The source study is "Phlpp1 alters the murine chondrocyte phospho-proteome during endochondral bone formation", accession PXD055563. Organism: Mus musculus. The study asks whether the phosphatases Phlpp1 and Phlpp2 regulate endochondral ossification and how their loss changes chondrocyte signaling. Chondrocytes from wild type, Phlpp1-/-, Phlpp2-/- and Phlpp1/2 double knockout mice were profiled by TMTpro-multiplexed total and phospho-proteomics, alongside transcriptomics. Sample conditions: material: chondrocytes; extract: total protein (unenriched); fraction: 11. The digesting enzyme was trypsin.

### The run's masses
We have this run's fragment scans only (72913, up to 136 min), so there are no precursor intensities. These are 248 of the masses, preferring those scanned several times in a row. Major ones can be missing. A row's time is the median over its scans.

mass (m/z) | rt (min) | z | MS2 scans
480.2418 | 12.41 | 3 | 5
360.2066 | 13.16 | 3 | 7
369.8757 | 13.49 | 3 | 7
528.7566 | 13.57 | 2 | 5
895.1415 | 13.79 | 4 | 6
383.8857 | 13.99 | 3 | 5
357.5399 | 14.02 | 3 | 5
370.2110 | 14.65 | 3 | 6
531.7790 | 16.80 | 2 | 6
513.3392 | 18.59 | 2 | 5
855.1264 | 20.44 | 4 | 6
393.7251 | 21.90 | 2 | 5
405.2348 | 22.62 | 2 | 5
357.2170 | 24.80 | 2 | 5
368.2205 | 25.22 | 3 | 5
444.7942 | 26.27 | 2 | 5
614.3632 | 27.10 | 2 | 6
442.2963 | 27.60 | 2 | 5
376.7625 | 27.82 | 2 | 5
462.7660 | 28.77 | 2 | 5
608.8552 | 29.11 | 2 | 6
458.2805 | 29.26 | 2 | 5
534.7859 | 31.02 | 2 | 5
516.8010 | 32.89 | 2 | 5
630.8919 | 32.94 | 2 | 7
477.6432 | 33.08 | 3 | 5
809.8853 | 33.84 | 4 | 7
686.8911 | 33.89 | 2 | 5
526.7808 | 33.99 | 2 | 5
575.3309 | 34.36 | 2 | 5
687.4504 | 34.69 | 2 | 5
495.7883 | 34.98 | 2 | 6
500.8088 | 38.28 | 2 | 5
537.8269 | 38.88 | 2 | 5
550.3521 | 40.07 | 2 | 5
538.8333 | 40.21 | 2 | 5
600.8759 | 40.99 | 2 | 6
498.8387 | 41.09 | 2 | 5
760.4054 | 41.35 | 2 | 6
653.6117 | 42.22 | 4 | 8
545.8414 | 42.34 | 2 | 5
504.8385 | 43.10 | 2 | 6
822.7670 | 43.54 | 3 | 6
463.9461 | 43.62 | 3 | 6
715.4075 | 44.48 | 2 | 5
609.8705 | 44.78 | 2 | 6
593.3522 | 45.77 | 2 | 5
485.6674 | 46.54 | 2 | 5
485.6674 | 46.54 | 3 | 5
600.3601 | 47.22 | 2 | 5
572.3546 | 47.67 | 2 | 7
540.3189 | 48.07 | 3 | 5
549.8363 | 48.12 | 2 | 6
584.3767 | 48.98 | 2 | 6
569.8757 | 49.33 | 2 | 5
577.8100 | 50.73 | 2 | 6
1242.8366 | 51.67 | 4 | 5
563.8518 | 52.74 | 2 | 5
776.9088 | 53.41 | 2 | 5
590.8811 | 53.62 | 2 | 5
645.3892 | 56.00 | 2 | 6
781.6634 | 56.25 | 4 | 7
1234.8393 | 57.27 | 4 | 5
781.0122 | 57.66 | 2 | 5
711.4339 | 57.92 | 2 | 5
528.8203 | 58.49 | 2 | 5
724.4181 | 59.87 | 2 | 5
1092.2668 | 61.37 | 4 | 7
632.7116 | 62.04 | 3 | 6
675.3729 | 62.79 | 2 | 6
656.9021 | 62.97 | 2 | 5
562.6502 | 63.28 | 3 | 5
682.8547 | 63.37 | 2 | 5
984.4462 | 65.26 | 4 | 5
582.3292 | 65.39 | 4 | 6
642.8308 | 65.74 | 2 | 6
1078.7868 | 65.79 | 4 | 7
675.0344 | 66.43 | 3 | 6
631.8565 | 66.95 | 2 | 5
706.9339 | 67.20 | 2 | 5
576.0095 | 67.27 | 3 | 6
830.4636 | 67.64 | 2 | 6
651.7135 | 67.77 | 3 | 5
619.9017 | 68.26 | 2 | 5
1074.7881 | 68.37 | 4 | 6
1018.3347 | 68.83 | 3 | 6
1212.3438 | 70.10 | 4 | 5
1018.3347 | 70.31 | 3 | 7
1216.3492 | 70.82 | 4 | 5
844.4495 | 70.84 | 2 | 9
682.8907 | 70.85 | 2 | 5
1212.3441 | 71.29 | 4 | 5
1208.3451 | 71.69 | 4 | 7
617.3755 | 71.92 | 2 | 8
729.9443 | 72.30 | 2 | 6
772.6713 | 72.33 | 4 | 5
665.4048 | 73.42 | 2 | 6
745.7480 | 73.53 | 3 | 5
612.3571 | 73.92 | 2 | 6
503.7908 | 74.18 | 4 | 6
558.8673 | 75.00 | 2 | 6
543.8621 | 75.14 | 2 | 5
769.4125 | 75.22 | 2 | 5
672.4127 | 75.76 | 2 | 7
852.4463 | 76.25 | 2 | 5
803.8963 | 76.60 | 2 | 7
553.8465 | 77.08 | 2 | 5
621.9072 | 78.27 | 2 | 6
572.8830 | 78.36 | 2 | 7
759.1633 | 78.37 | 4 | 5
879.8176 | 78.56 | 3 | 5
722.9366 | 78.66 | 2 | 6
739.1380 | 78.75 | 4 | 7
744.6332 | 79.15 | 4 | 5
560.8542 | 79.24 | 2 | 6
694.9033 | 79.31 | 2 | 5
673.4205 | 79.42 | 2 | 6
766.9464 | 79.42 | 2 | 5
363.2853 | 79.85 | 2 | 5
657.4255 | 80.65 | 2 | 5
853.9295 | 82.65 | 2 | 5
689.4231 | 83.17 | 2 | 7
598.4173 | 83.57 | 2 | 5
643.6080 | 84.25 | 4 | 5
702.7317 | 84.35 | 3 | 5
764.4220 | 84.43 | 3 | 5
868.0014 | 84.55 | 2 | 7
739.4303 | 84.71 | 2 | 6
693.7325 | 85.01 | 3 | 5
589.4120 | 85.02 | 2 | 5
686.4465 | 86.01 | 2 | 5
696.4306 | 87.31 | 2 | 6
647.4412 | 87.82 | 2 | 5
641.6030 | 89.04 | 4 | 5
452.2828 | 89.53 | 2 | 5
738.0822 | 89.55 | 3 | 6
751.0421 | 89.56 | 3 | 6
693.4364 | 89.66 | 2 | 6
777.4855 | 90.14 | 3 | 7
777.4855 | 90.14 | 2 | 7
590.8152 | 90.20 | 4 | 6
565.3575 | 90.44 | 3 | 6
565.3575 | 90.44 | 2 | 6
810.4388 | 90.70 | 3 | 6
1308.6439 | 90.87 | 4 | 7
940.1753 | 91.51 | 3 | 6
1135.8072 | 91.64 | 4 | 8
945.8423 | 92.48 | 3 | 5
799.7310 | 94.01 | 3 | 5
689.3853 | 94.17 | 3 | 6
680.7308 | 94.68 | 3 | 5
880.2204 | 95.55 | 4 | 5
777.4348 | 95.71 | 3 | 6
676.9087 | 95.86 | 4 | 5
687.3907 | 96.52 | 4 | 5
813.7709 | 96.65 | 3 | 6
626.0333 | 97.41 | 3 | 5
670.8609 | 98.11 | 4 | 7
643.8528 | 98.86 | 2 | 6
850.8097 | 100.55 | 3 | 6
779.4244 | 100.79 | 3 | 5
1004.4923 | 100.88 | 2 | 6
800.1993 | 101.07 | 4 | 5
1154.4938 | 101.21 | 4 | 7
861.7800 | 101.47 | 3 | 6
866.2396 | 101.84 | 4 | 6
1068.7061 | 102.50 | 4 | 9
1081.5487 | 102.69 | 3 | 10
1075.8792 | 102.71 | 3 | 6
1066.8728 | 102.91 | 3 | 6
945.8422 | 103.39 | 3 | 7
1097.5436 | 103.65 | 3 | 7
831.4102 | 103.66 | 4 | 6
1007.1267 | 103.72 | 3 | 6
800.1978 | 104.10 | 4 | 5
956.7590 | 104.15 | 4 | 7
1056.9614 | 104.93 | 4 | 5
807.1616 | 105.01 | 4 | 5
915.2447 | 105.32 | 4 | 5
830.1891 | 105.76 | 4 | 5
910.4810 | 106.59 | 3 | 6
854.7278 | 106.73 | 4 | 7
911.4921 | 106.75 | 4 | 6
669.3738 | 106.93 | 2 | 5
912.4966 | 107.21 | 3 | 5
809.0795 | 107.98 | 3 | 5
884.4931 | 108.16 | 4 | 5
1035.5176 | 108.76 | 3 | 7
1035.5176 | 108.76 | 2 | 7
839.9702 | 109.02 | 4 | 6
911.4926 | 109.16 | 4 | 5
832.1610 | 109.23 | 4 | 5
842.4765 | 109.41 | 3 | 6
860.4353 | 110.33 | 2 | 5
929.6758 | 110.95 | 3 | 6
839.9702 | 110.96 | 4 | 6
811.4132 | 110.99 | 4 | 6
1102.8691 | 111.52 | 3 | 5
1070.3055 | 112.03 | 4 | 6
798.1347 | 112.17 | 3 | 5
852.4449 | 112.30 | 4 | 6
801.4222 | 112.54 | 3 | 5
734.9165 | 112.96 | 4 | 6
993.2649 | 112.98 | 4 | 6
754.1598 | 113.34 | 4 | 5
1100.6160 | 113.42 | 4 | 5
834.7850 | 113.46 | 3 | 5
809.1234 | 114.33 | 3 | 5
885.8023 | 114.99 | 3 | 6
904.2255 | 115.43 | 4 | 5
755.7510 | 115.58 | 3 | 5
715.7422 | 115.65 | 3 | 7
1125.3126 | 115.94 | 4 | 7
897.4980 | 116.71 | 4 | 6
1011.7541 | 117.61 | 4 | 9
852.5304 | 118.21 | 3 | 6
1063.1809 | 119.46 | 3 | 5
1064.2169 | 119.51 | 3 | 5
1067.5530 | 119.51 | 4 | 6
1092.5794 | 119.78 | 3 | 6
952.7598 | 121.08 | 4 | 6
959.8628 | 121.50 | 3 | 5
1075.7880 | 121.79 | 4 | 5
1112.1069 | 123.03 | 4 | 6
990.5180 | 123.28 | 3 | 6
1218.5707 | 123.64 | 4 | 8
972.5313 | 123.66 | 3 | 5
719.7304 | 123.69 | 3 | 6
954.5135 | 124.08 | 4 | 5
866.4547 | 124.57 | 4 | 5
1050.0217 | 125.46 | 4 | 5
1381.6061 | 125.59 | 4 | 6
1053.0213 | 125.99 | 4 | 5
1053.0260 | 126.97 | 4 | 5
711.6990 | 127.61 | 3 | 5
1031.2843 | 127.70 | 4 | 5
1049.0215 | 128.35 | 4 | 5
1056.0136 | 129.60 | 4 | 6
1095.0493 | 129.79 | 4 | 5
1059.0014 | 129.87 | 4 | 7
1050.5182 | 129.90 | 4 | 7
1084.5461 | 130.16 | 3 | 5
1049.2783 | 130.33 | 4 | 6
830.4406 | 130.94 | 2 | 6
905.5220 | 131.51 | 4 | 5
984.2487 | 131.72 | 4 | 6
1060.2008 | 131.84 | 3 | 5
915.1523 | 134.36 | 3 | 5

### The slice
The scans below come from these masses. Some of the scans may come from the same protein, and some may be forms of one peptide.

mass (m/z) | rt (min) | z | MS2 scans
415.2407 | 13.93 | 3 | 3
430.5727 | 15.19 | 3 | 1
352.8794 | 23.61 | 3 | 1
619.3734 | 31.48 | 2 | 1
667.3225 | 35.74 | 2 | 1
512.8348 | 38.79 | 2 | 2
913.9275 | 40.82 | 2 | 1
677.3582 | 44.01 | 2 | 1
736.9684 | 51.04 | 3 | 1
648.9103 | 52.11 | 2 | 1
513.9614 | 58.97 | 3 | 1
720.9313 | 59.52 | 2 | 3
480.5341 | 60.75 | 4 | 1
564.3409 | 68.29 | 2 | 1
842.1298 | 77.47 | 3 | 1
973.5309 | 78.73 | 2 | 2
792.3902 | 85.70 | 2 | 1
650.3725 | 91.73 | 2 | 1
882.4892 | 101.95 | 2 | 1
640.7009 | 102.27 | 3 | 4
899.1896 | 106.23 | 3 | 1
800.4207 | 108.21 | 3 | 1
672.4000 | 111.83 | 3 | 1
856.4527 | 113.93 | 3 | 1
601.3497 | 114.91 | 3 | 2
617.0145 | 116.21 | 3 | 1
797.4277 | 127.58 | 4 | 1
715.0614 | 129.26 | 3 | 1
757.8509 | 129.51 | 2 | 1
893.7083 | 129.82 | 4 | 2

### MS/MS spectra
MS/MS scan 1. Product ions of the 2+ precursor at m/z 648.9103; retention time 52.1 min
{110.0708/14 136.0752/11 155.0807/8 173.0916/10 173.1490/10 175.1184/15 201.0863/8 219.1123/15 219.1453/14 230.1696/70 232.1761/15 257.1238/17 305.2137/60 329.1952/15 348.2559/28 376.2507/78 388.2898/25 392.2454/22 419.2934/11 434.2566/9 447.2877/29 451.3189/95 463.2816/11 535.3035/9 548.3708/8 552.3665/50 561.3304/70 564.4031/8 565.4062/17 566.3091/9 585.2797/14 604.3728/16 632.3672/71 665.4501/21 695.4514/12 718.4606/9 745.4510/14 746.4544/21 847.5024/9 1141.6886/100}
Fragment matches:
| m/z | ion |
|---|---|
| 451.3189 | y1 +K(tmtpro) |
| 552.3665 | y2 +T |
| 665.4501 | y3 +I |
| 376.2507 | b1 +(tmtpro)-A |
| 447.2877 | b2 +A |
| 561.3304 | b3 +N |
| 632.3672 | b4 +A |
| 745.4510 | b5 +I |
| 348.2559 | a1 |
| 419.2934 | a2 |
| 604.3728 | a4 |
| 257.1238 | internal ANA |
| 305.2137 | intact tag |
Top hit: (tmtpro)-AANAITK(tmtpro)
How sure: 99%

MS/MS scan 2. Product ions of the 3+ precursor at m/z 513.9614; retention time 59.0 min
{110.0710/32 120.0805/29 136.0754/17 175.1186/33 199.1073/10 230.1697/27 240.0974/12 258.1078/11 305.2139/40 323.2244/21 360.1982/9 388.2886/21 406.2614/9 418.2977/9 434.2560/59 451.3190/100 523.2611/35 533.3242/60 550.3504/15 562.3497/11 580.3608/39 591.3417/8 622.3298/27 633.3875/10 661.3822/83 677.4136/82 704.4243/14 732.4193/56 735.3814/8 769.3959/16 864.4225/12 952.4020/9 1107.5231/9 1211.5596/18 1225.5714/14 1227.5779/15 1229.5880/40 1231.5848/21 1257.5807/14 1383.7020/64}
Fragment matches:
| m/z | ion |
|---|---|
| 451.3190 | y1 +K(tmtpro) |
| 580.3608 | y2 +E |
| 677.4136 | y3 +P |
| 434.2560 | b1 +(tmtpro)-E |
| 533.3242 | b2 +V |
| 661.3822 | b3 +Q |
| 732.4193 | b4 +A |
| 562.3497 | y2-H2O |
| 406.2614 | a1 |
| 633.3875 | a3 |
| 704.4243 | a4 |
| 305.2139 | intact tag |
Top hit: (tmtpro)-EVQAMPEK(tmtpro)
How sure: 99%

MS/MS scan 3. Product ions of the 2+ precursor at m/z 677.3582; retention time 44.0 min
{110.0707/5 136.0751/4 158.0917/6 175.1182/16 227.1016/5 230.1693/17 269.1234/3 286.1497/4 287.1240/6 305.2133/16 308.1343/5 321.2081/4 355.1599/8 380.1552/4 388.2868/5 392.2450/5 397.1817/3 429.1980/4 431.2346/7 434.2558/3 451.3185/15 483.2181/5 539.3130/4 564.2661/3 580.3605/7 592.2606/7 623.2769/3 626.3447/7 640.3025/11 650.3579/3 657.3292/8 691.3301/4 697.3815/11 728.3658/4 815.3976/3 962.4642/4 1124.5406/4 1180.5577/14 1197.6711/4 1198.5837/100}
Fragment matches:
| m/z | ion |
|---|---|
| 175.1182 | y1 +R |
| 431.2346 | y3 +QQ |
| 657.3292 | y5 +PE |
| 728.3658 | y6 +A |
| 815.3976 | y7 +S |
| 962.4642 | y8 +F |
| 392.2450 | b1 +(tmtpro)-S |
| 539.3130 | b2 +F |
| 626.3447 | b3 +S |
| 697.3815 | b4 +A |
| 158.0917 | y1-NH3 |
| 286.1497 | y2-NH3 |
| 640.3025 | y5-NH3 |
| 355.1599 | internal PEQ |
| 483.2181 | internal PEQQ |
| 305.2133 | intact tag |
Top hit: (tmtpro)-SFSAPEQQR
How sure: 99%

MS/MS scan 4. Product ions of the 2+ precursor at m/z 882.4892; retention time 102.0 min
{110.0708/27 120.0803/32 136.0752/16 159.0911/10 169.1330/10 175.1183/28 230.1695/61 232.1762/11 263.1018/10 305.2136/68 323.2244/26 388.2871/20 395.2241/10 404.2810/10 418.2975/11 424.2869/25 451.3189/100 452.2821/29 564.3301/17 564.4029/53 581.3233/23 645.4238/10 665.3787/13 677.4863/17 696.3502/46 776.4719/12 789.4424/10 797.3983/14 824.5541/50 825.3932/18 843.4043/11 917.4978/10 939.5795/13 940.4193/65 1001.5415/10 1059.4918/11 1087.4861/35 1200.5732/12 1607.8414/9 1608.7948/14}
Fragment matches:
| m/z | ion |
|---|---|
| 451.3189 | y1 +K(tmtpro) |
| 564.4029 | y2 +L |
| 677.4863 | y3 +I |
| 824.5541 | y4 +F |
| 939.5795 | y5 +N(deam) |
| 452.2821 | b1 +(tmtpro)-F |
| 581.3233 | b2 +E |
| 696.3502 | b3 +D |
| 825.3932 | b4 +E |
| 940.4193 | b5 +N(deam) |
| 1087.4861 | b6 +F |
| 1200.5732 | b7 +I |
| 424.2869 | a1 |
| 797.3983 | a4 |
| 1059.4918 | a6 |
| 263.1018 | internal N(deam)F |
| 120.0803 | imm F |
| 305.2136 | intact tag |
Top hit: (tmtpro)-FEDEN(deam)FILK(tmtpro)
How sure: 99%

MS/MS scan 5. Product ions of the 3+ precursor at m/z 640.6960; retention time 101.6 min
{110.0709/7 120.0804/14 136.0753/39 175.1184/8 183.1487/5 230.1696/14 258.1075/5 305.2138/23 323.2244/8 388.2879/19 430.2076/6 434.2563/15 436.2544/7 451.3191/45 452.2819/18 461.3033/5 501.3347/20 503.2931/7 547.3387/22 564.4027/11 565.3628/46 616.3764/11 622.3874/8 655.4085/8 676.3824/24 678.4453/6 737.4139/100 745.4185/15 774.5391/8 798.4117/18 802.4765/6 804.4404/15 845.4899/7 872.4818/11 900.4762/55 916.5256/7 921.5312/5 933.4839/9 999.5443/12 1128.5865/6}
Fragment matches:
| m/z | ion |
|---|---|
| 451.3191 | y1 +K(tmtpro) |
| 678.4453 | y3 +LN |
| 921.5312 | y5 +EN |
| 452.2819 | b1 +(tmtpro)-F |
| 565.3628 | b2 +L |
| 622.3874 | b3 +G |
| 737.4139 | b4 +D |
| 900.4762 | b5 +Y |
| 999.5443 | b6 +V |
| 1128.5865 | b7 +E |
| 872.4818 | a5 |
| 120.0804 | imm F |
| 136.0753 | imm Y |
| 305.2138 | intact tag |
Top hit: (tmtpro)-FLGDYVENLNK(tmtpro)
How sure: 99%

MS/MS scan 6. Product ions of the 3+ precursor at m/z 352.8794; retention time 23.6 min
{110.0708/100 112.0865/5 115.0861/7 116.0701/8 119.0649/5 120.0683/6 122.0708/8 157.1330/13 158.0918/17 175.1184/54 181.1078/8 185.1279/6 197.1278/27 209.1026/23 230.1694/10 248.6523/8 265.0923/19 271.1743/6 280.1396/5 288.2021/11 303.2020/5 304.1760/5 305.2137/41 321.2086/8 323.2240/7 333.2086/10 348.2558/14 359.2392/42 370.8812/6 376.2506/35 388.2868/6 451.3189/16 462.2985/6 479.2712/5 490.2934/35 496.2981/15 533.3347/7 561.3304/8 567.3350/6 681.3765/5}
Fragment matches:
| m/z | ion |
|---|---|
| 175.1184 | y1 +R |
| 288.2021 | y2 +L |
| 359.2392 | y3 +A |
| 496.2981 | y4 +H |
| 248.6523 | y4++ |
| 567.3350 | y5 +A |
| 681.3765 | y6 +N |
| 376.2506 | b1 +(tmtpro)-A |
| 490.2934 | b2 +N |
| 561.3304 | b3 +A |
| 158.0918 | y1-NH3 |
| 271.1743 | y2-NH3 |
| 479.2712 | y4-NH3 |
| 348.2558 | a1 |
| 462.2985 | a2 |
| 533.3347 | a3 |
| 157.1330 | internal AL-CO |
| 181.1078 | internal AH-CO |
| 185.1279 | internal AL |
| 209.1026 | internal AH |
| 280.1396 | internal AHA |
| 110.0708 | imm H |
| 112.0865 | imm R-NH3 |
| 305.2137 | intact tag |
Top hit: (tmtpro)-ANAHALR
How sure: 99%

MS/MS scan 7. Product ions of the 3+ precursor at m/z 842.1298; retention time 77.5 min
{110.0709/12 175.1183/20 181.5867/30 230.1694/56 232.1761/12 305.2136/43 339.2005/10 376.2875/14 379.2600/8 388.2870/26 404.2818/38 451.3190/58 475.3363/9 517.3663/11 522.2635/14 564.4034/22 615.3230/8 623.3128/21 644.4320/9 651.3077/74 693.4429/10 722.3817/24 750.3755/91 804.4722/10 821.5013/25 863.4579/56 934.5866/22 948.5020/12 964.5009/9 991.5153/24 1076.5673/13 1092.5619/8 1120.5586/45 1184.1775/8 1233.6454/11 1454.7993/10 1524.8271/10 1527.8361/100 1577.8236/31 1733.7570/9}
Fragment matches: no assignments
Top hit: no reliable match

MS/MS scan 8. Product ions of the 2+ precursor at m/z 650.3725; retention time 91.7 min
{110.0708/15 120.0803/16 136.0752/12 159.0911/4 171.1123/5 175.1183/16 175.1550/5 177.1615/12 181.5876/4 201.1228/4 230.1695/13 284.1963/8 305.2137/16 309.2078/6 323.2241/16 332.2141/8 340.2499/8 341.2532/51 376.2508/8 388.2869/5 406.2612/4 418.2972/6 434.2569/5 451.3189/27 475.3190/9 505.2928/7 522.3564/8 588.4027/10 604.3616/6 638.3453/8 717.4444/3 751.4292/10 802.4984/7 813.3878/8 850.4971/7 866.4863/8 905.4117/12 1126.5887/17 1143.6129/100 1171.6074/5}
Fragment matches:
| m/z | ion |
|---|---|
| 175.1183 | y1 +R |
| 866.4863 | y7 |
| 434.2569 | b1 +(tmtpro)-E |
| 638.3453 | b3 +FG |
| 751.4292 | b4 +L |
| 850.4971 | b5 +V |
| 406.2612 | a1 |
| 120.0803 | imm F |
| 305.2137 | intact tag |
Top hit: (tmtpro)-EFGLVFQR
How sure: 90%

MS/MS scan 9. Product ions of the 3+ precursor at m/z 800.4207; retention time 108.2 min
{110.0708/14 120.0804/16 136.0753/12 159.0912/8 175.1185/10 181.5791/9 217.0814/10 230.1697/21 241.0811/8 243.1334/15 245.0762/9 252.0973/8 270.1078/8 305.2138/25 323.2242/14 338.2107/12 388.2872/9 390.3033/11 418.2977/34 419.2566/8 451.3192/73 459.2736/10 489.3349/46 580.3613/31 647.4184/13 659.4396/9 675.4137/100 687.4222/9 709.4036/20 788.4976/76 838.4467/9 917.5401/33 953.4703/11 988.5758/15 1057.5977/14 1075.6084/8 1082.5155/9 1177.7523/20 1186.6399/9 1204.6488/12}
Fragment matches:
| m/z | ion |
|---|---|
| 451.3192 | y1 +K(tmtpro) |
| 580.3613 | y2 +E |
| 709.4036 | y3 +E |
| 838.4467 | y4 +E |
| 953.4703 | y5 +D |
| 1082.5155 | y6 +E |
| 418.2977 | b1 +(tmtpro)-L |
| 489.3349 | b2 +A |
| 675.4137 | b3 +W |
| 788.4976 | b4 +L |
| 917.5401 | b5 +E |
| 988.5758 | b6 +A |
| 1075.6084 | b7 +S |
| 1204.6488 | b8 +E |
| 1057.5977 | b7-H2O |
| 1186.6399 | b8-H2O |
| 390.3033 | a1 |
| 647.4184 | a3 |
| 217.0814 | internal SE |
| 243.1334 | internal LE |
| 245.0762 | internal ED |
| 159.0912 | imm W |
| 305.2138 | intact tag |
Top hit: (tmtpro)-LAWLEASEIEDEEEK(tmtpro)
How sure: 99%

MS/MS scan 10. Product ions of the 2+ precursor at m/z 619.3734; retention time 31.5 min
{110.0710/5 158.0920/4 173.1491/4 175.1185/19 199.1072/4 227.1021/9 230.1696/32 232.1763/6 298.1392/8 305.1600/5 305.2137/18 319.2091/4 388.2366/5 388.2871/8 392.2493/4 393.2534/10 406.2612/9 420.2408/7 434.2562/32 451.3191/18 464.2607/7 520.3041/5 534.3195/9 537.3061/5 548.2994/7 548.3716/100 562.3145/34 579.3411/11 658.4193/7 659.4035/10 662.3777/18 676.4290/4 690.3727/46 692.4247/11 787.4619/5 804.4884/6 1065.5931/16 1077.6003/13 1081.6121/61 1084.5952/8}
Fragment matches: no assignments
Top hit: unknown

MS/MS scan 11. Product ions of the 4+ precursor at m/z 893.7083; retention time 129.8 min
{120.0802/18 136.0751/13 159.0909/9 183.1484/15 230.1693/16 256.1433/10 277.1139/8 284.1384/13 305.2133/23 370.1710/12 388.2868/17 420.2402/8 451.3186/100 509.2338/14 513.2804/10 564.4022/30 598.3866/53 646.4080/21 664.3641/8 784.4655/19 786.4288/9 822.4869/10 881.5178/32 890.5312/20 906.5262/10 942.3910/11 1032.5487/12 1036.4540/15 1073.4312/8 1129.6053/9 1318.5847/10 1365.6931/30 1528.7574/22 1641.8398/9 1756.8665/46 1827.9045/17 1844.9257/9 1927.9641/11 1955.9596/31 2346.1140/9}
Fragment matches:
| m/z | ion |
|---|---|
| 451.3186 | y1 +K(tmtpro) |
| 564.4022 | y2 +L |
| 822.4869 | y4 +EE |
| 420.2402 | b1 +(tmtpro)-D |
| 1365.6931 | b9 |
| 1528.7574 | b10 +Y |
| 1641.8398 | b11 +I |
| 1756.8665 | b12 +D |
| 1827.9045 | b13 +A |
| 1955.9596 | b14 +Q |
| 2346.1140 | b17 +FEN |
| 1927.9641 | a14 |
| 120.0802 | imm F |
| 136.0751 | imm Y |
| 305.2133 | intact tag |
Top hit: (tmtpro)-DDSYRPIVDYIDAQFENYLQEELK(tmtpro)
How sure: 90%

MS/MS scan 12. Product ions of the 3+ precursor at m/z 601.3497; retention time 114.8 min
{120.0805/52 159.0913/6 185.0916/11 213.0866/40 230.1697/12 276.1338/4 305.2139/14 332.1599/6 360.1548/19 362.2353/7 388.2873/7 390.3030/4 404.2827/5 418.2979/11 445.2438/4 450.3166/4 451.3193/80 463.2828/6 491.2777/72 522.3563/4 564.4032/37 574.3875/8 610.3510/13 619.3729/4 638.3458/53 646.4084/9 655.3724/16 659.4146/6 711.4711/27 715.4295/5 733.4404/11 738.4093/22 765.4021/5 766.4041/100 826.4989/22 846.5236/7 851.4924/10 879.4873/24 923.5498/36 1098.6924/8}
Fragment matches:
| m/z | ion |
|---|---|
| 451.3193 | y1 +K(tmtpro) |
| 564.4032 | y2 +L |
| 711.4711 | y3 +F |
| 826.4989 | y4 +D |
| 923.5498 | y5 +P |
| 362.2353 | b1 +(tmtpro)-G |
| 491.2777 | b2 +E |
| 638.3458 | b3 +F |
| 766.4041 | b4 +Q |
| 879.4873 | b5 +L |
| 463.2828 | a2 |
| 610.3510 | a3 |
| 738.4093 | a4 |
| 851.4924 | a5 |
| 185.0916 | internal PD-CO |
| 213.0866 | internal PD |
| 276.1338 | internal FQ |
| 360.1548 | internal PDF |
| 120.0805 | imm F |
| 305.2139 | intact tag |
Top hit: (tmtpro)-GEFQLPDFLK(tmtpro)
How sure: 99%

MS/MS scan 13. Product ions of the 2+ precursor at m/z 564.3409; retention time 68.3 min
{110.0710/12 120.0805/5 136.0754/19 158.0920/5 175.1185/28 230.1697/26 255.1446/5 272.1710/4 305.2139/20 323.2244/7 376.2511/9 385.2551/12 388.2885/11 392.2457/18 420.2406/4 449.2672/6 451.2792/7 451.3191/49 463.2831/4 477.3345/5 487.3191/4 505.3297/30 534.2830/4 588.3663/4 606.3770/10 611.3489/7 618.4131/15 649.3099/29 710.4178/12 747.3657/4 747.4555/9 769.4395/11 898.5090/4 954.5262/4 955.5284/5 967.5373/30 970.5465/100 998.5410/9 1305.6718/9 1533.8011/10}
Fragment matches:
| m/z | ion |
|---|---|
| 175.1185 | y1 +R |
| 392.2457 | b1 +(tmtpro)-S |
| 505.3297 | b2 +L |
| 606.3770 | b3 +T |
| 769.4395 | b4 +Y |
| 158.0920 | y1-NH3 |
| 487.3191 | b2-H2O |
| 588.3663 | b3-H2O |
| 477.3345 | a2 |
| 136.0754 | imm Y |
| 305.2139 | intact tag |
Top hit: (tmtpro)-SLTYLAR
How sure: 98%

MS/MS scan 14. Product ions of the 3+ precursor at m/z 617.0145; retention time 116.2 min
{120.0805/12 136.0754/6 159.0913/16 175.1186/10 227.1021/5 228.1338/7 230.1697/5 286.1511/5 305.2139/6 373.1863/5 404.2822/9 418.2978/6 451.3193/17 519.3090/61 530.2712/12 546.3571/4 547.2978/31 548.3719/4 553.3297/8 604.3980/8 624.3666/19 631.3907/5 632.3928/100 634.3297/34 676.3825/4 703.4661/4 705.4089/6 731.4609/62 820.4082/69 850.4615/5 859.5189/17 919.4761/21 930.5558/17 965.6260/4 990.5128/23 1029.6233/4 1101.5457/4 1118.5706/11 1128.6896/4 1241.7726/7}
Fragment matches:
| m/z | ion |
|---|---|
| 175.1186 | y1 +R |
| 547.2978 | y4 +PFQ |
| 634.3297 | y5 +S |
| 820.4082 | y6 +W |
| 919.4761 | y7 +V |
| 990.5128 | y8 +A |
| 1118.5706 | y9 +Q |
| 404.2822 | b1 +(tmtpro)-V |
| 519.3090 | b2 +D |
| 632.3928 | b3 +I |
| 731.4609 | b4 +V |
| 859.5189 | b5 +Q |
| 930.5558 | b6 +A |
| 1029.6233 | b7 +V |
| 286.1511 | y2-NH3 |
| 530.2712 | y4-NH3 |
| 1101.5457 | y9-NH3 |
| 604.3980 | a3 |
| 703.4661 | a4 |
| 228.1338 | internal VQ |
| 373.1863 | internal VWS |
| 120.0805 | imm F |
| 159.0913 | imm W |
| 305.2139 | intact tag |
Top hit: (tmtpro)-VDIVQAVWSPFQR
How sure: 99%

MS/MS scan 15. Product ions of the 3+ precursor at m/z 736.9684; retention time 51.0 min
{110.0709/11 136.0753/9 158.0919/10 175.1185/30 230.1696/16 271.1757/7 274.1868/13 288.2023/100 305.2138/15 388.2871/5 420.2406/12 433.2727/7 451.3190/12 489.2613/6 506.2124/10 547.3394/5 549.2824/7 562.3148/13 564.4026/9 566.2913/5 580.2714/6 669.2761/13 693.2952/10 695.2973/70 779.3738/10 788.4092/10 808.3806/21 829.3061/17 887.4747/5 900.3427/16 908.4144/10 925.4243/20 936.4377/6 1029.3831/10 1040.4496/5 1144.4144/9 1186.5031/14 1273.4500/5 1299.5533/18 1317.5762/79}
Fragment matches:
| m/z | ion |
|---|---|
| 175.1185 | y1 +R |
| 506.2124 | y4 +NC(cam)G |
| 669.2761 | y5 +Y |
| 829.3061 | y6 +C(cam) |
| 900.3427 | y7 +A |
| 1029.3831 | y8 +E |
| 1144.4144 | y9 +D |
| 1273.4500 | y10 +E |
| 420.2406 | b1 +(tmtpro)-D |
| 580.2714 | b2 +C(cam) |
| 695.2973 | b3 +D |
| 808.3806 | b4 +L |
| 936.4377 | b5 +Q |
| 158.0919 | y1-NH3 |
| 136.0753 | imm Y |
| 305.2138 | intact tag |
Top hit: (tmtpro)-DC(cam)DLQEDEAC(cam)YNC(cam)GR
How sure: 99%

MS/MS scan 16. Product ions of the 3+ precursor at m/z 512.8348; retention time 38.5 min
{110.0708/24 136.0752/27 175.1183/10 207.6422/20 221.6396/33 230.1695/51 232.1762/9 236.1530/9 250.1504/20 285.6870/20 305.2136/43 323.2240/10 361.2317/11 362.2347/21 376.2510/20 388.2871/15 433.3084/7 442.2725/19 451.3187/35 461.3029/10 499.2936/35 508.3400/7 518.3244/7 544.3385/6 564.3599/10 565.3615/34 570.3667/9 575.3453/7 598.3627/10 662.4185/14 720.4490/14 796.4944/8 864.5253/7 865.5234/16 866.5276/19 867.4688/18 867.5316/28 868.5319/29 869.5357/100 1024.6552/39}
Fragment matches: no assignments
Top hit: no reliable match

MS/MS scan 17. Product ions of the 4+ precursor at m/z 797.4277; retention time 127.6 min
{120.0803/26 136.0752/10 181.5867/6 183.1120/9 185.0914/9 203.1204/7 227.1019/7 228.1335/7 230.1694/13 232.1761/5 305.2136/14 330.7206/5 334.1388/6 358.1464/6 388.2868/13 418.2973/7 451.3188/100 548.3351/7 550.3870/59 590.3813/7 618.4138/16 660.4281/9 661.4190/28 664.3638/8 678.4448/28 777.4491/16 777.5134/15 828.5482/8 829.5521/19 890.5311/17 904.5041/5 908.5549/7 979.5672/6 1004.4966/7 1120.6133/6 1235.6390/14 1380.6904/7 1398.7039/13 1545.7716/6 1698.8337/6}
Fragment matches:
| m/z | ion |
|---|---|
| 451.3188 | y1 +K(tmtpro) |
| 550.3870 | y2 +V |
| 678.4448 | y3 +Q |
| 777.5134 | y4 +V |
| 908.5549 | y5 +M |
| 1120.6133 | b7 |
| 1235.6390 | b8 +D |
| 1398.7039 | b9 +Y |
| 1545.7716 | b10 +F |
| 661.4190 | y3-NH3 |
| 185.0914 | b2-H2O |
| 1380.6904 | b9-H2O |
| 228.1335 | internal VQ |
| 334.1388 | internal FGE |
| 548.3351 | internal K(tmtpro)D |
| 120.0803 | imm F |
| 136.0752 | imm Y |
| 305.2136 | intact tag |
Top hit: TTEQDLK(tmtpro)DYFSTFGEVLMVQVK(tmtpro)
How sure: 90%

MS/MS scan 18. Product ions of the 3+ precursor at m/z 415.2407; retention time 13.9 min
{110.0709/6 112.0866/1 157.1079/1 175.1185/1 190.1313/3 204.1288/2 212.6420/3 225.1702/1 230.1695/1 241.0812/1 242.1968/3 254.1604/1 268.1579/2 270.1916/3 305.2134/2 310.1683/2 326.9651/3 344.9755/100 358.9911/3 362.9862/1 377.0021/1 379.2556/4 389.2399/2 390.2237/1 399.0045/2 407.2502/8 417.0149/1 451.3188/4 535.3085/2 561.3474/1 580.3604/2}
Fragment matches:
| m/z | ion |
|---|---|
| 451.3188 | y1 +K(tmtpro) |
| 580.3604 | y2 +E |
| 270.1916 | b2 +RI |
| 407.2502 | b3 +H |
| 204.1288 | b3++ |
| 535.3085 | b4 +Q |
| 268.1579 | b4++ |
| 389.2399 | b3-H2O |
| 390.2237 | b3-NH3 |
| 242.1968 | a2 |
| 379.2556 | a3 |
| 110.0709 | imm H |
| 112.0866 | imm R-NH3 |
| 305.2134 | intact tag |
Top hit: RIHQEEK(tmtpro)
How sure: 99%

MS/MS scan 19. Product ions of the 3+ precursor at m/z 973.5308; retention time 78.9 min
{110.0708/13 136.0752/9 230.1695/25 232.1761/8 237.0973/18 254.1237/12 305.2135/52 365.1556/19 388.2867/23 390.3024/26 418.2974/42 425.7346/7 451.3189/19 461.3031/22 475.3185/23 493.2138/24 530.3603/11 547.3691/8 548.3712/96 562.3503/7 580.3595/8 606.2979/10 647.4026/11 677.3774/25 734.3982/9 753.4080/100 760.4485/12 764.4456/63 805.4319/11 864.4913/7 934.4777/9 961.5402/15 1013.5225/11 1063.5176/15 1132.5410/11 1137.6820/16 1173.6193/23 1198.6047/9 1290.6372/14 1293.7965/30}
Fragment matches:
| m/z | ion |
|---|---|
| 451.3189 | y1 +K(tmtpro) |
| 548.3712 | y2 +P |
| 760.4485 | y4 +PD |
| 418.2974 | b1 +(tmtpro)-L |
| 475.3185 | b2 +G |
| 753.4080 | b4 +YD |
| 1013.5225 | b6 +PY |
| 1198.6047 | b8 +AN |
| 530.3603 | y2-H2O |
| 390.3024 | a1 |
| 864.4913 | internal PNYGK(tmtpro) |
| 961.5402 | internal PPNYGK(tmtpro) |
| 136.0752 | imm Y |
| 305.2135 | intact tag |
Top hit: (tmtpro)-LGYDPYANPPNYGK(tmtpro)PDPK(tmtpro)
How sure: 90%
Probable second peptide in the scan: (tmtpro)-LGSDGAEESMETLPK(tmtpro)PSEK(tmtpro) (3+), giving b3 562.3503, y2 580.3595, b4 677.3774, b5 734.3982, y4 764.4456, b6 805.4319, b7 934.4777, b8 1063.5176, y6 1293.7965

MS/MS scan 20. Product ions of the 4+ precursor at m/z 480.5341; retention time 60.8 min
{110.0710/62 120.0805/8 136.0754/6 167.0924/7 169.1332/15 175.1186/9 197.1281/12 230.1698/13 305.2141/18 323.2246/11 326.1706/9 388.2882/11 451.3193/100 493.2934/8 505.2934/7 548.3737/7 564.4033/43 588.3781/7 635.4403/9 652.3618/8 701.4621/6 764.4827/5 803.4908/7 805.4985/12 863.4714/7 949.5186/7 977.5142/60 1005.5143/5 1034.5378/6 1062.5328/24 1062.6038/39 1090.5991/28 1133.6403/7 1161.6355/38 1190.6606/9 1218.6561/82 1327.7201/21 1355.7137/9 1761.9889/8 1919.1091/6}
Fragment matches:
| m/z | ion |
|---|---|
| 451.3193 | y1 +K(tmtpro) |
| 564.4033 | y2 +L |
| 701.4621 | y3 +H |
| 863.4714 | b4 |
| 977.5142 | b5 +N |
| 1090.5991 | b6 +I |
| 1161.6355 | b7 +A |
| 1218.6561 | b8 +G |
| 1355.7137 | b9 +H |
| 1327.7201 | y9-H2O |
| 949.5186 | a5 |
| 1062.6038 | a6 |
| 1133.6403 | a7 |
| 1190.6606 | a8 |
| 1919.1091 | precursor |
| 110.0710 | imm H |
| 305.2141 | intact tag |
Top hit: (tmtpro)-RLC(cam)ENIAGHLK(tmtpro)
How sure: 99%

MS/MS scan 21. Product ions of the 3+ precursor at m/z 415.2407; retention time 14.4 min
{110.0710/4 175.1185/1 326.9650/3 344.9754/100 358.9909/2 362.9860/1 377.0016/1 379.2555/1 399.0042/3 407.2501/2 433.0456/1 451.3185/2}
Fragment matches:
| m/z | ion |
|---|---|
| 451.3185 | y1 +K(tmtpro) |
| 407.2501 | b3 +RIH |
| 379.2555 | a3 |
| 110.0710 | imm H |
Top hit: RIHQEEK(tmtpro)
How sure: 50%

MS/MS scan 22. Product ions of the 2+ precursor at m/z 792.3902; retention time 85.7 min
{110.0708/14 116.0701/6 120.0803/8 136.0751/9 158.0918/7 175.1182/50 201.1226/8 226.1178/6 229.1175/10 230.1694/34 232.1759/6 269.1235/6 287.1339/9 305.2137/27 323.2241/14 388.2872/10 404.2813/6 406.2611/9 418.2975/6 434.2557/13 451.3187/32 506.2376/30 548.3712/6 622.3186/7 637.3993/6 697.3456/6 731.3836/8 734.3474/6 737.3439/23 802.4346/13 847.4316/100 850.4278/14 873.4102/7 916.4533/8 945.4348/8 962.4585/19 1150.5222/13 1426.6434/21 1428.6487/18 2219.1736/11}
Fragment matches:
| m/z | ion |
|---|---|
| 175.1182 | y1 +R |
| 506.2376 | y4 +AME |
| 734.3474 | y6 +VE |
| 847.4316 | y7 +I |
| 962.4585 | y8 +N(deam) |
| 1150.5222 | y10 +GM |
| 434.2557 | b1 +(tmtpro)-E |
| 622.3186 | b3 +GM |
| 737.3439 | b4 +N(deam) |
| 850.4278 | b5 +I |
| 158.0918 | y1-NH3 |
| 287.1339 | y2-NH3 |
| 945.4348 | y8-NH3 |
| 406.2611 | a1 |
| 201.1226 | internal N(deam)I-CO |
| 229.1175 | internal N(deam)I |
| 305.2137 | intact tag |
Top hit: (tmtpro)-EGMN(deam)IVEAMER
How sure: 99%

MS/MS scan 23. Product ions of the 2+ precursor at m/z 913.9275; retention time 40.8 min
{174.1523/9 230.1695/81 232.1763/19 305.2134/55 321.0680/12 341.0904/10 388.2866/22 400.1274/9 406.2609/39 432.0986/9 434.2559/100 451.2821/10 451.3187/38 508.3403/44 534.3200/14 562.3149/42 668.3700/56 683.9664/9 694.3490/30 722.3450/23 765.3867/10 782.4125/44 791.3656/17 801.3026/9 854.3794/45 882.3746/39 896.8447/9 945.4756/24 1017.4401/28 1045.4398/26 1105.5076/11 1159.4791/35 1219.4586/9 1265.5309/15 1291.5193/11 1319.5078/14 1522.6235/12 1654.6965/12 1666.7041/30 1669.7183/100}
Fragment matches:
| m/z | ion |
|---|---|
| 451.3187 | y1 +K(tmtpro) |
| 508.3403 | y2 +G |
| 668.3700 | y3 +C(cam) |
| 782.4125 | y4 +N |
| 945.4756 | y5 +Y |
| 1105.5076 | y6 +C(cam) |
| 1265.5309 | y7 +C(cam) |
| 434.2559 | b1 +(tmtpro)-E |
| 562.3149 | b2 +Q |
| 722.3450 | b3 +C(cam) |
| 882.3746 | b4 +C(cam) |
| 1045.4398 | b5 +Y |
| 1159.4791 | b6 +N |
| 1319.5078 | b7 +C(cam) |
| 765.3867 | y4-NH3 |
| 406.2609 | a1 |
| 534.3200 | a2 |
| 694.3490 | a3 |
| 854.3794 | a4 |
| 1017.4401 | a5 |
| 1291.5193 | a7 |
| 321.0680 | internal C(cam)C(cam) |
| 305.2134 | intact tag |
Top hit: (tmtpro)-EQC(cam)C(cam)YNC(cam)GK(tmtpro)
How sure: 99%

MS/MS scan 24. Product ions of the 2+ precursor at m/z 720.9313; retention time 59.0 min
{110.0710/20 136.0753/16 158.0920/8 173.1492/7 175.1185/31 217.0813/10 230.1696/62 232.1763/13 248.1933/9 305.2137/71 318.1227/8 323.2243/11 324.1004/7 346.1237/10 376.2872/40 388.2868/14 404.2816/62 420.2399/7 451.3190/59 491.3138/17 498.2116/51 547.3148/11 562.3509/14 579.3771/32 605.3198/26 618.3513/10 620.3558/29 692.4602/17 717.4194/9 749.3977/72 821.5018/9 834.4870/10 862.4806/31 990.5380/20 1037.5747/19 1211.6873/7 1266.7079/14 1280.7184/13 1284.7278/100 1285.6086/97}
Fragment matches:
| m/z | ion |
|---|---|
| 451.3190 | y1 +K(tmtpro) |
| 579.3771 | y2 +Q |
| 692.4602 | y3 +I |
| 821.5018 | y4 +E |
| 1037.5747 | y6 +SE |
| 404.2816 | b1 +(tmtpro)-V |
| 491.3138 | b2 +S |
| 620.3558 | b3 +E |
| 749.3977 | b4 +E |
| 862.4806 | b5 +I |
| 990.5380 | b6 +Q |
| 562.3509 | y2-NH3 |
| 376.2872 | a1 |
| 834.4870 | a5 |
| 346.1237 | internal SEE |
| 305.2137 | intact tag |
Top hit: (tmtpro)-VSEEIQK(tmtpro)
How sure: 99%
Probable second peptide in the scan: (tmtpro)-GNAAVLDYC(cam)R (2+), giving y1 175.1185, y3 498.2116, b3 547.3148, b4 618.3513, b5 717.4194

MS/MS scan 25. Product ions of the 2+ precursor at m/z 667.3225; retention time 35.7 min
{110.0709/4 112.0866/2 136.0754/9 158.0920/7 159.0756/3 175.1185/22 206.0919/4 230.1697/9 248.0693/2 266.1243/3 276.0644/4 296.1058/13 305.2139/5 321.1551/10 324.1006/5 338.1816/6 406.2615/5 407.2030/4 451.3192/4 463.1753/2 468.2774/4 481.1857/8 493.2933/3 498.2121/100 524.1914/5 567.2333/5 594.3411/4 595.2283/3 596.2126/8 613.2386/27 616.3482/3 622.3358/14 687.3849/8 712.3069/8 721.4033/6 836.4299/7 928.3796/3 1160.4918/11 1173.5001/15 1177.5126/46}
Fragment matches:
| m/z | ion |
|---|---|
| 175.1185 | y1 +R |
| 338.1816 | y2 +Y |
| 498.2121 | y3 +C(cam) |
| 613.2386 | y4 +N(deam) |
| 712.3069 | y5 +V |
| 928.3796 | y7 +SE |
| 406.2615 | b1 +(tmtpro)-T |
| 493.2933 | b2 +S |
| 622.3358 | b3 +E |
| 721.4033 | b4 +V |
| 836.4299 | b5 +N(deam) |
| 158.0920 | y1-NH3 |
| 321.1551 | y2-NH3 |
| 481.1857 | y3-NH3 |
| 595.2283 | y4-H2O |
| 596.2126 | y4-NH3 |
| 594.3411 | a3 |
| 248.0693 | internal N(deam)C(cam)-CO |
| 276.0644 | internal N(deam)C(cam) |
| 296.1058 | internal C(cam)Y-CO |
| 324.1006 | internal C(cam)Y |
| 112.0866 | imm R-NH3 |
| 136.0754 | imm Y |
| 305.2139 | intact tag |
Top hit: (tmtpro)-TSEVN(deam)C(cam)YR
How sure: 99%

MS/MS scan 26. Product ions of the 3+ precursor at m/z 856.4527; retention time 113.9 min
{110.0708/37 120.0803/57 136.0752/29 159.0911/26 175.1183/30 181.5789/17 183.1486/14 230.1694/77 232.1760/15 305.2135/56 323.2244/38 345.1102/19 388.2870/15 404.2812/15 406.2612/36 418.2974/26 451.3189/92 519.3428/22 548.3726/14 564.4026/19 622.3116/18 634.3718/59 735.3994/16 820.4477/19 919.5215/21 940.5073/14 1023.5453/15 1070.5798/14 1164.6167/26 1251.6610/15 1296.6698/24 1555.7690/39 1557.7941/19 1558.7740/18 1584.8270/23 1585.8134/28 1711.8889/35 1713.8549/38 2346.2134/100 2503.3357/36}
Fragment matches: no assignments
Top hit: not identified

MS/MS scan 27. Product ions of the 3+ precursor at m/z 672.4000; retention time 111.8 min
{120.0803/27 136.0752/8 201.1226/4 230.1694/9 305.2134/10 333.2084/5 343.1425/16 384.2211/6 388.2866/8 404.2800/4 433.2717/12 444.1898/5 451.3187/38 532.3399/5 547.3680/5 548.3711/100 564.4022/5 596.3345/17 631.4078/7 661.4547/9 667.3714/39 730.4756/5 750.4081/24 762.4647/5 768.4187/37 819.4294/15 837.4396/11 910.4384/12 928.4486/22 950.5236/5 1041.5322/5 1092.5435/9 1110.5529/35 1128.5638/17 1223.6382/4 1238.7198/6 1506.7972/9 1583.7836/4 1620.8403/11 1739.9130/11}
Fragment matches:
| m/z | ion |
|---|---|
| 451.3187 | y1 +K(tmtpro) |
| 548.3711 | y2 +P |
| 661.4547 | y3 +L |
| 433.2717 | b1 +(tmtpro)-Q |
| 596.3345 | b2 +Y |
| 667.3714 | b3 +A |
| 768.4187 | b4 +T |
| 928.4486 | b5 +C(cam) |
| 1041.5322 | b6 +L |
| 1128.5638 | b7 +S |
| 750.4081 | b4-H2O |
| 910.4384 | b5-H2O |
| 1110.5529 | b7-H2O |
| 1223.6382 | b8-H2O |
| 201.1226 | internal LS |
| 136.0752 | imm Y |
| 305.2134 | intact tag |
Top hit: (tmtpro)-QYATC(cam)LSLLLPK(tmtpro)
How sure: 99%

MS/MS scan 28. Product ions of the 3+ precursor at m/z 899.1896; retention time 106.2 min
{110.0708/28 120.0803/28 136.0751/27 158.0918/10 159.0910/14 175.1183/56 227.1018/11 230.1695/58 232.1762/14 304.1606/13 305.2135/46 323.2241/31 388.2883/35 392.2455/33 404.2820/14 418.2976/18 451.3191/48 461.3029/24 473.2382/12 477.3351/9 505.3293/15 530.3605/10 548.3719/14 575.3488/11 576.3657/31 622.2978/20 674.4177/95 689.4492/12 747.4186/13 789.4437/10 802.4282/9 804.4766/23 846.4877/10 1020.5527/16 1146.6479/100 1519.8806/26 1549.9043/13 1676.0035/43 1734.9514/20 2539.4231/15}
Fragment matches:
| m/z | ion |
|---|---|
| 175.1183 | y1 +R |
| 575.3488 | y5 |
| 674.4177 | y6 +V |
| 789.4437 | y7 +D |
| 1146.6479 | y10 +PFI |
| 1676.0035 | y12 +PK(tmtpro) |
| 392.2455 | b1 +(tmtpro)-S |
| 505.3293 | b2 +I |
| 576.3657 | b3 +A |
| 689.4492 | b4 +L |
| 804.4766 | b5 +D |
| 1020.5527 | b7 +SE |
| 1549.9043 | b9 +PK(tmtpro) |
| 158.0918 | y1-NH3 |
| 477.3351 | a2 |
| 548.3719 | a3 |
| 227.1018 | internal EP |
| 473.2382 | internal PFID |
| 530.3605 | internal PK(tmtpro) |
| 120.0803 | imm F |
| 305.2135 | intact tag |
Top hit: (tmtpro)-SIALDSEPK(tmtpro)PFIDVSVITR
How sure: 99%

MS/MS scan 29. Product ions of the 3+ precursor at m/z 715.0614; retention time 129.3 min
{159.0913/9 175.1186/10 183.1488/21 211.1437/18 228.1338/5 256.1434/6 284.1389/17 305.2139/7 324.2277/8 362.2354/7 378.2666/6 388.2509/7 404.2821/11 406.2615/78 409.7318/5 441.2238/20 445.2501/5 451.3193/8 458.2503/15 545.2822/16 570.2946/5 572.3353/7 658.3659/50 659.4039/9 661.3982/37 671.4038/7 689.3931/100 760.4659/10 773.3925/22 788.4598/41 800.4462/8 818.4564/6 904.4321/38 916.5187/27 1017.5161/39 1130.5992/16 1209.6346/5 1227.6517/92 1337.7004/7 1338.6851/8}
Fragment matches:
| m/z | ion |
|---|---|
| 175.1186 | y1 +R |
| 458.2503 | y3 +PW |
| 545.2822 | y4 +S |
| 658.3659 | y5 +L |
| 773.3925 | y6 +D |
| 904.4321 | y7 +M |
| 1017.5161 | y8 +L |
| 1130.5992 | y9 +L |
| 1227.6517 | y10 +P |
| 406.2615 | b1 +(tmtpro)-T |
| 689.3931 | b3 +PW |
| 788.4598 | b4 +V |
| 916.5187 | b5 +Q |
| 441.2238 | y3-NH3 |
| 1209.6346 | y10-H2O |
| 1337.7004 | y11-H2O |
| 1338.6851 | y11-NH3 |
| 378.2666 | a1 |
| 661.3982 | a3 |
| 760.4659 | a4 |
| 183.1488 | internal PL-CO |
| 211.1437 | internal PL |
| 228.1338 | internal VQ |
| 256.1434 | internal PW-CO |
| 284.1389 | internal PW |
| 324.2277 | internal PLL |
| 570.2946 | internal PLLMD |
| 159.0913 | imm W |
| 305.2139 | intact tag |
Top hit: (tmtpro)-TPWVQPLLMDLSPWR
How sure: 99%

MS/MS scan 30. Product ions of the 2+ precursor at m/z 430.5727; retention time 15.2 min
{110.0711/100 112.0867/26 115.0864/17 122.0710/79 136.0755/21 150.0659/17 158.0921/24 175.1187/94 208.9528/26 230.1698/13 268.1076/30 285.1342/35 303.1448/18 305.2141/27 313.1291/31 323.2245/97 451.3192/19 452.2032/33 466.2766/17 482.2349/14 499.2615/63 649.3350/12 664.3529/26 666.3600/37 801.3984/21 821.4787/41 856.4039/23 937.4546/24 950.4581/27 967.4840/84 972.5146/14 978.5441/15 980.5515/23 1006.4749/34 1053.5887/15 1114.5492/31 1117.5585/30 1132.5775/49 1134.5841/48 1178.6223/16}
Fragment matches: no assignments
Top hit: unknown

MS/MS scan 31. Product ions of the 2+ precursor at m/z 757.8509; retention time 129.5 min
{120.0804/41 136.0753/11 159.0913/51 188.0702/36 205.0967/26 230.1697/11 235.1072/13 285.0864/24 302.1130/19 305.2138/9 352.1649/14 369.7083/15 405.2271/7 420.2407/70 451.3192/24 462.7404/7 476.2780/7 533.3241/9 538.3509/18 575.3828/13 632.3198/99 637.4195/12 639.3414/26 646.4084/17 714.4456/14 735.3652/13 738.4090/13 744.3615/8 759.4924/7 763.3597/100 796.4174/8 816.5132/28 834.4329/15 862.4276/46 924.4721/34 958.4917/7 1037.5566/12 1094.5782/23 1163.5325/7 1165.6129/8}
Fragment matches:
| m/z | ion |
|---|---|
| 205.0967 | y1 +W |
| 352.1649 | y2 +F |
| 420.2407 | b1 +(tmtpro)-D |
| 632.3198 | b3 +PD |
| 763.3597 | b4 +M |
| 862.4276 | b5 +V |
| 1163.5325 | b7 +WD |
| 735.3652 | a4 |
| 834.4329 | a5 |
| 302.1130 | internal WD |
| 120.0804 | imm F |
| 159.0913 | imm W |
| 305.2138 | intact tag |
Top hit: (tmtpro)-DPDMVWDFW
How sure: 99%

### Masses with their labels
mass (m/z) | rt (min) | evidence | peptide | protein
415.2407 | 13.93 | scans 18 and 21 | RIHQEEK(tmtpro) | Septin8
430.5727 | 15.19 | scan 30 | unlabelled | -
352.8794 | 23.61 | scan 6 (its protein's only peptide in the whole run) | (tmtpro)-ANAHALR | Yars2 (rests on one peptide)
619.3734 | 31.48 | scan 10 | unlabelled | -
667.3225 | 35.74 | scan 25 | (tmtpro)-TSEVN(deam)C(cam)YR | Cnbp
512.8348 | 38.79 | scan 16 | unlabelled | -
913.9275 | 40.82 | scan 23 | (tmtpro)-EQC(cam)C(cam)YNC(cam)GK(tmtpro) | Cnbp
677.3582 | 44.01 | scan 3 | (tmtpro)-SFSAPEQQR | Cat
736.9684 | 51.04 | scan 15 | (tmtpro)-DC(cam)DLQEDEAC(cam)YNC(cam)GR | Cnbp
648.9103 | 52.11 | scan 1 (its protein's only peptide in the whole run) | (tmtpro)-AANAITK(tmtpro) | Tmod3 (rests on one peptide)
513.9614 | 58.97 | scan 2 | (tmtpro)-EVQAMPEK(tmtpro) | Vps13c
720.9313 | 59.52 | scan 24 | (tmtpro)-VSEEIQK(tmtpro) | Vps13c
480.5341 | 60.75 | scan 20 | (tmtpro)-RLC(cam)ENIAGHLK(tmtpro) | Cat
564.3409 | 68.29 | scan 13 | (tmtpro)-SLTYLAR | Tpst1
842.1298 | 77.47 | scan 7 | unlabelled | -
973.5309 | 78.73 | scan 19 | (tmtpro)-LGYDPYANPPNYGK(tmtpro)PDPK(tmtpro) | Tpst1
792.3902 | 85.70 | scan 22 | (tmtpro)-EGMN(deam)IVEAMER | Ppia
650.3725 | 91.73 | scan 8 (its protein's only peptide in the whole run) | (tmtpro)-EFGLVFQR | Gtf2h4 (rests on one peptide)
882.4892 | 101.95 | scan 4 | (tmtpro)-FEDEN(deam)FILK(tmtpro) | Ppia
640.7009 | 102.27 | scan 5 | (tmtpro)-FLGDYVENLNK(tmtpro) | Vps13c
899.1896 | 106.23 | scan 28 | (tmtpro)-SIALDSEPK(tmtpro)PFIDVSVITR | Vps13c
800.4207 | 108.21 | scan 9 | (tmtpro)-LAWLEASEIEDEEEK(tmtpro) | Arap1
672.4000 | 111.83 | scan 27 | (tmtpro)-QYATC(cam)LSLLLPK(tmtpro) | Ggcx
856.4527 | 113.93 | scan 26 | unlabelled | -
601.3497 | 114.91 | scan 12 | (tmtpro)-GEFQLPDFLK(tmtpro) | Tpst1
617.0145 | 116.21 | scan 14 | (tmtpro)-VDIVQAVWSPFQR | Ggcx
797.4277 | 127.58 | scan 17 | TTEQDLK(tmtpro)DYFSTFGEVLMVQVK(tmtpro) | Tardbp
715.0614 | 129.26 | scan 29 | (tmtpro)-TPWVQPLLMDLSPWR | Ggcx
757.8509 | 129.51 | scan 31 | (tmtpro)-DPDMVWDFW | Cat
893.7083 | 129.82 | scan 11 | (tmtpro)-DDSYRPIVDYIDAQFENYLQEELK(tmtpro) | Septin8

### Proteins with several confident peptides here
- Scans 2, 5, 24 and 28: 4 peptides of Intermembrane lipid transfer protein VPS13C (Vps13c, Q8BX70). These scans cover residues 14-24, 421-427, 1054-1061 and 3225-3243 of its 3748 residues.
- Scans 3, 20 and 31: 3 peptides of Catalase (Cat, P24270). These scans cover residues 178-186, 408-416 and 458-468 of its 527 residues.
- Scans 4 and 22: 2 peptides of Peptidyl-prolyl cis-trans isomerase A (Ppia, P17742). These scans cover residues 83-91 and 134-144 of its 164 residues.
- Scans 11 and 18: 2 peptides of Septin-8 (Septin8, Q8CHH9). These scans cover residues 114-137 and 375-381 of its 429 residues. Scan 21 may belong here too.
- Scans 12, 13 and 19: 3 peptides of Protein-tyrosine sulfotransferase 1 (Tpst1, O70281). These scans cover residues 166-172, 324-341 and 352-361 of its 370 residues.
- Scans 14, 27 and 29: 3 peptides of Vitamin K-dependent gamma-carboxylase (Ggcx, Q9QYC7). These scans cover residues 446-457 and 486-513 of its 757 residues.
- Scans 15, 23 and 25: 3 peptides of CCHC-type zinc finger nucleic acid binding protein (Cnbp, P53996). These scans cover residues 66-80, 96-104 and 154-161 of its 178 residues.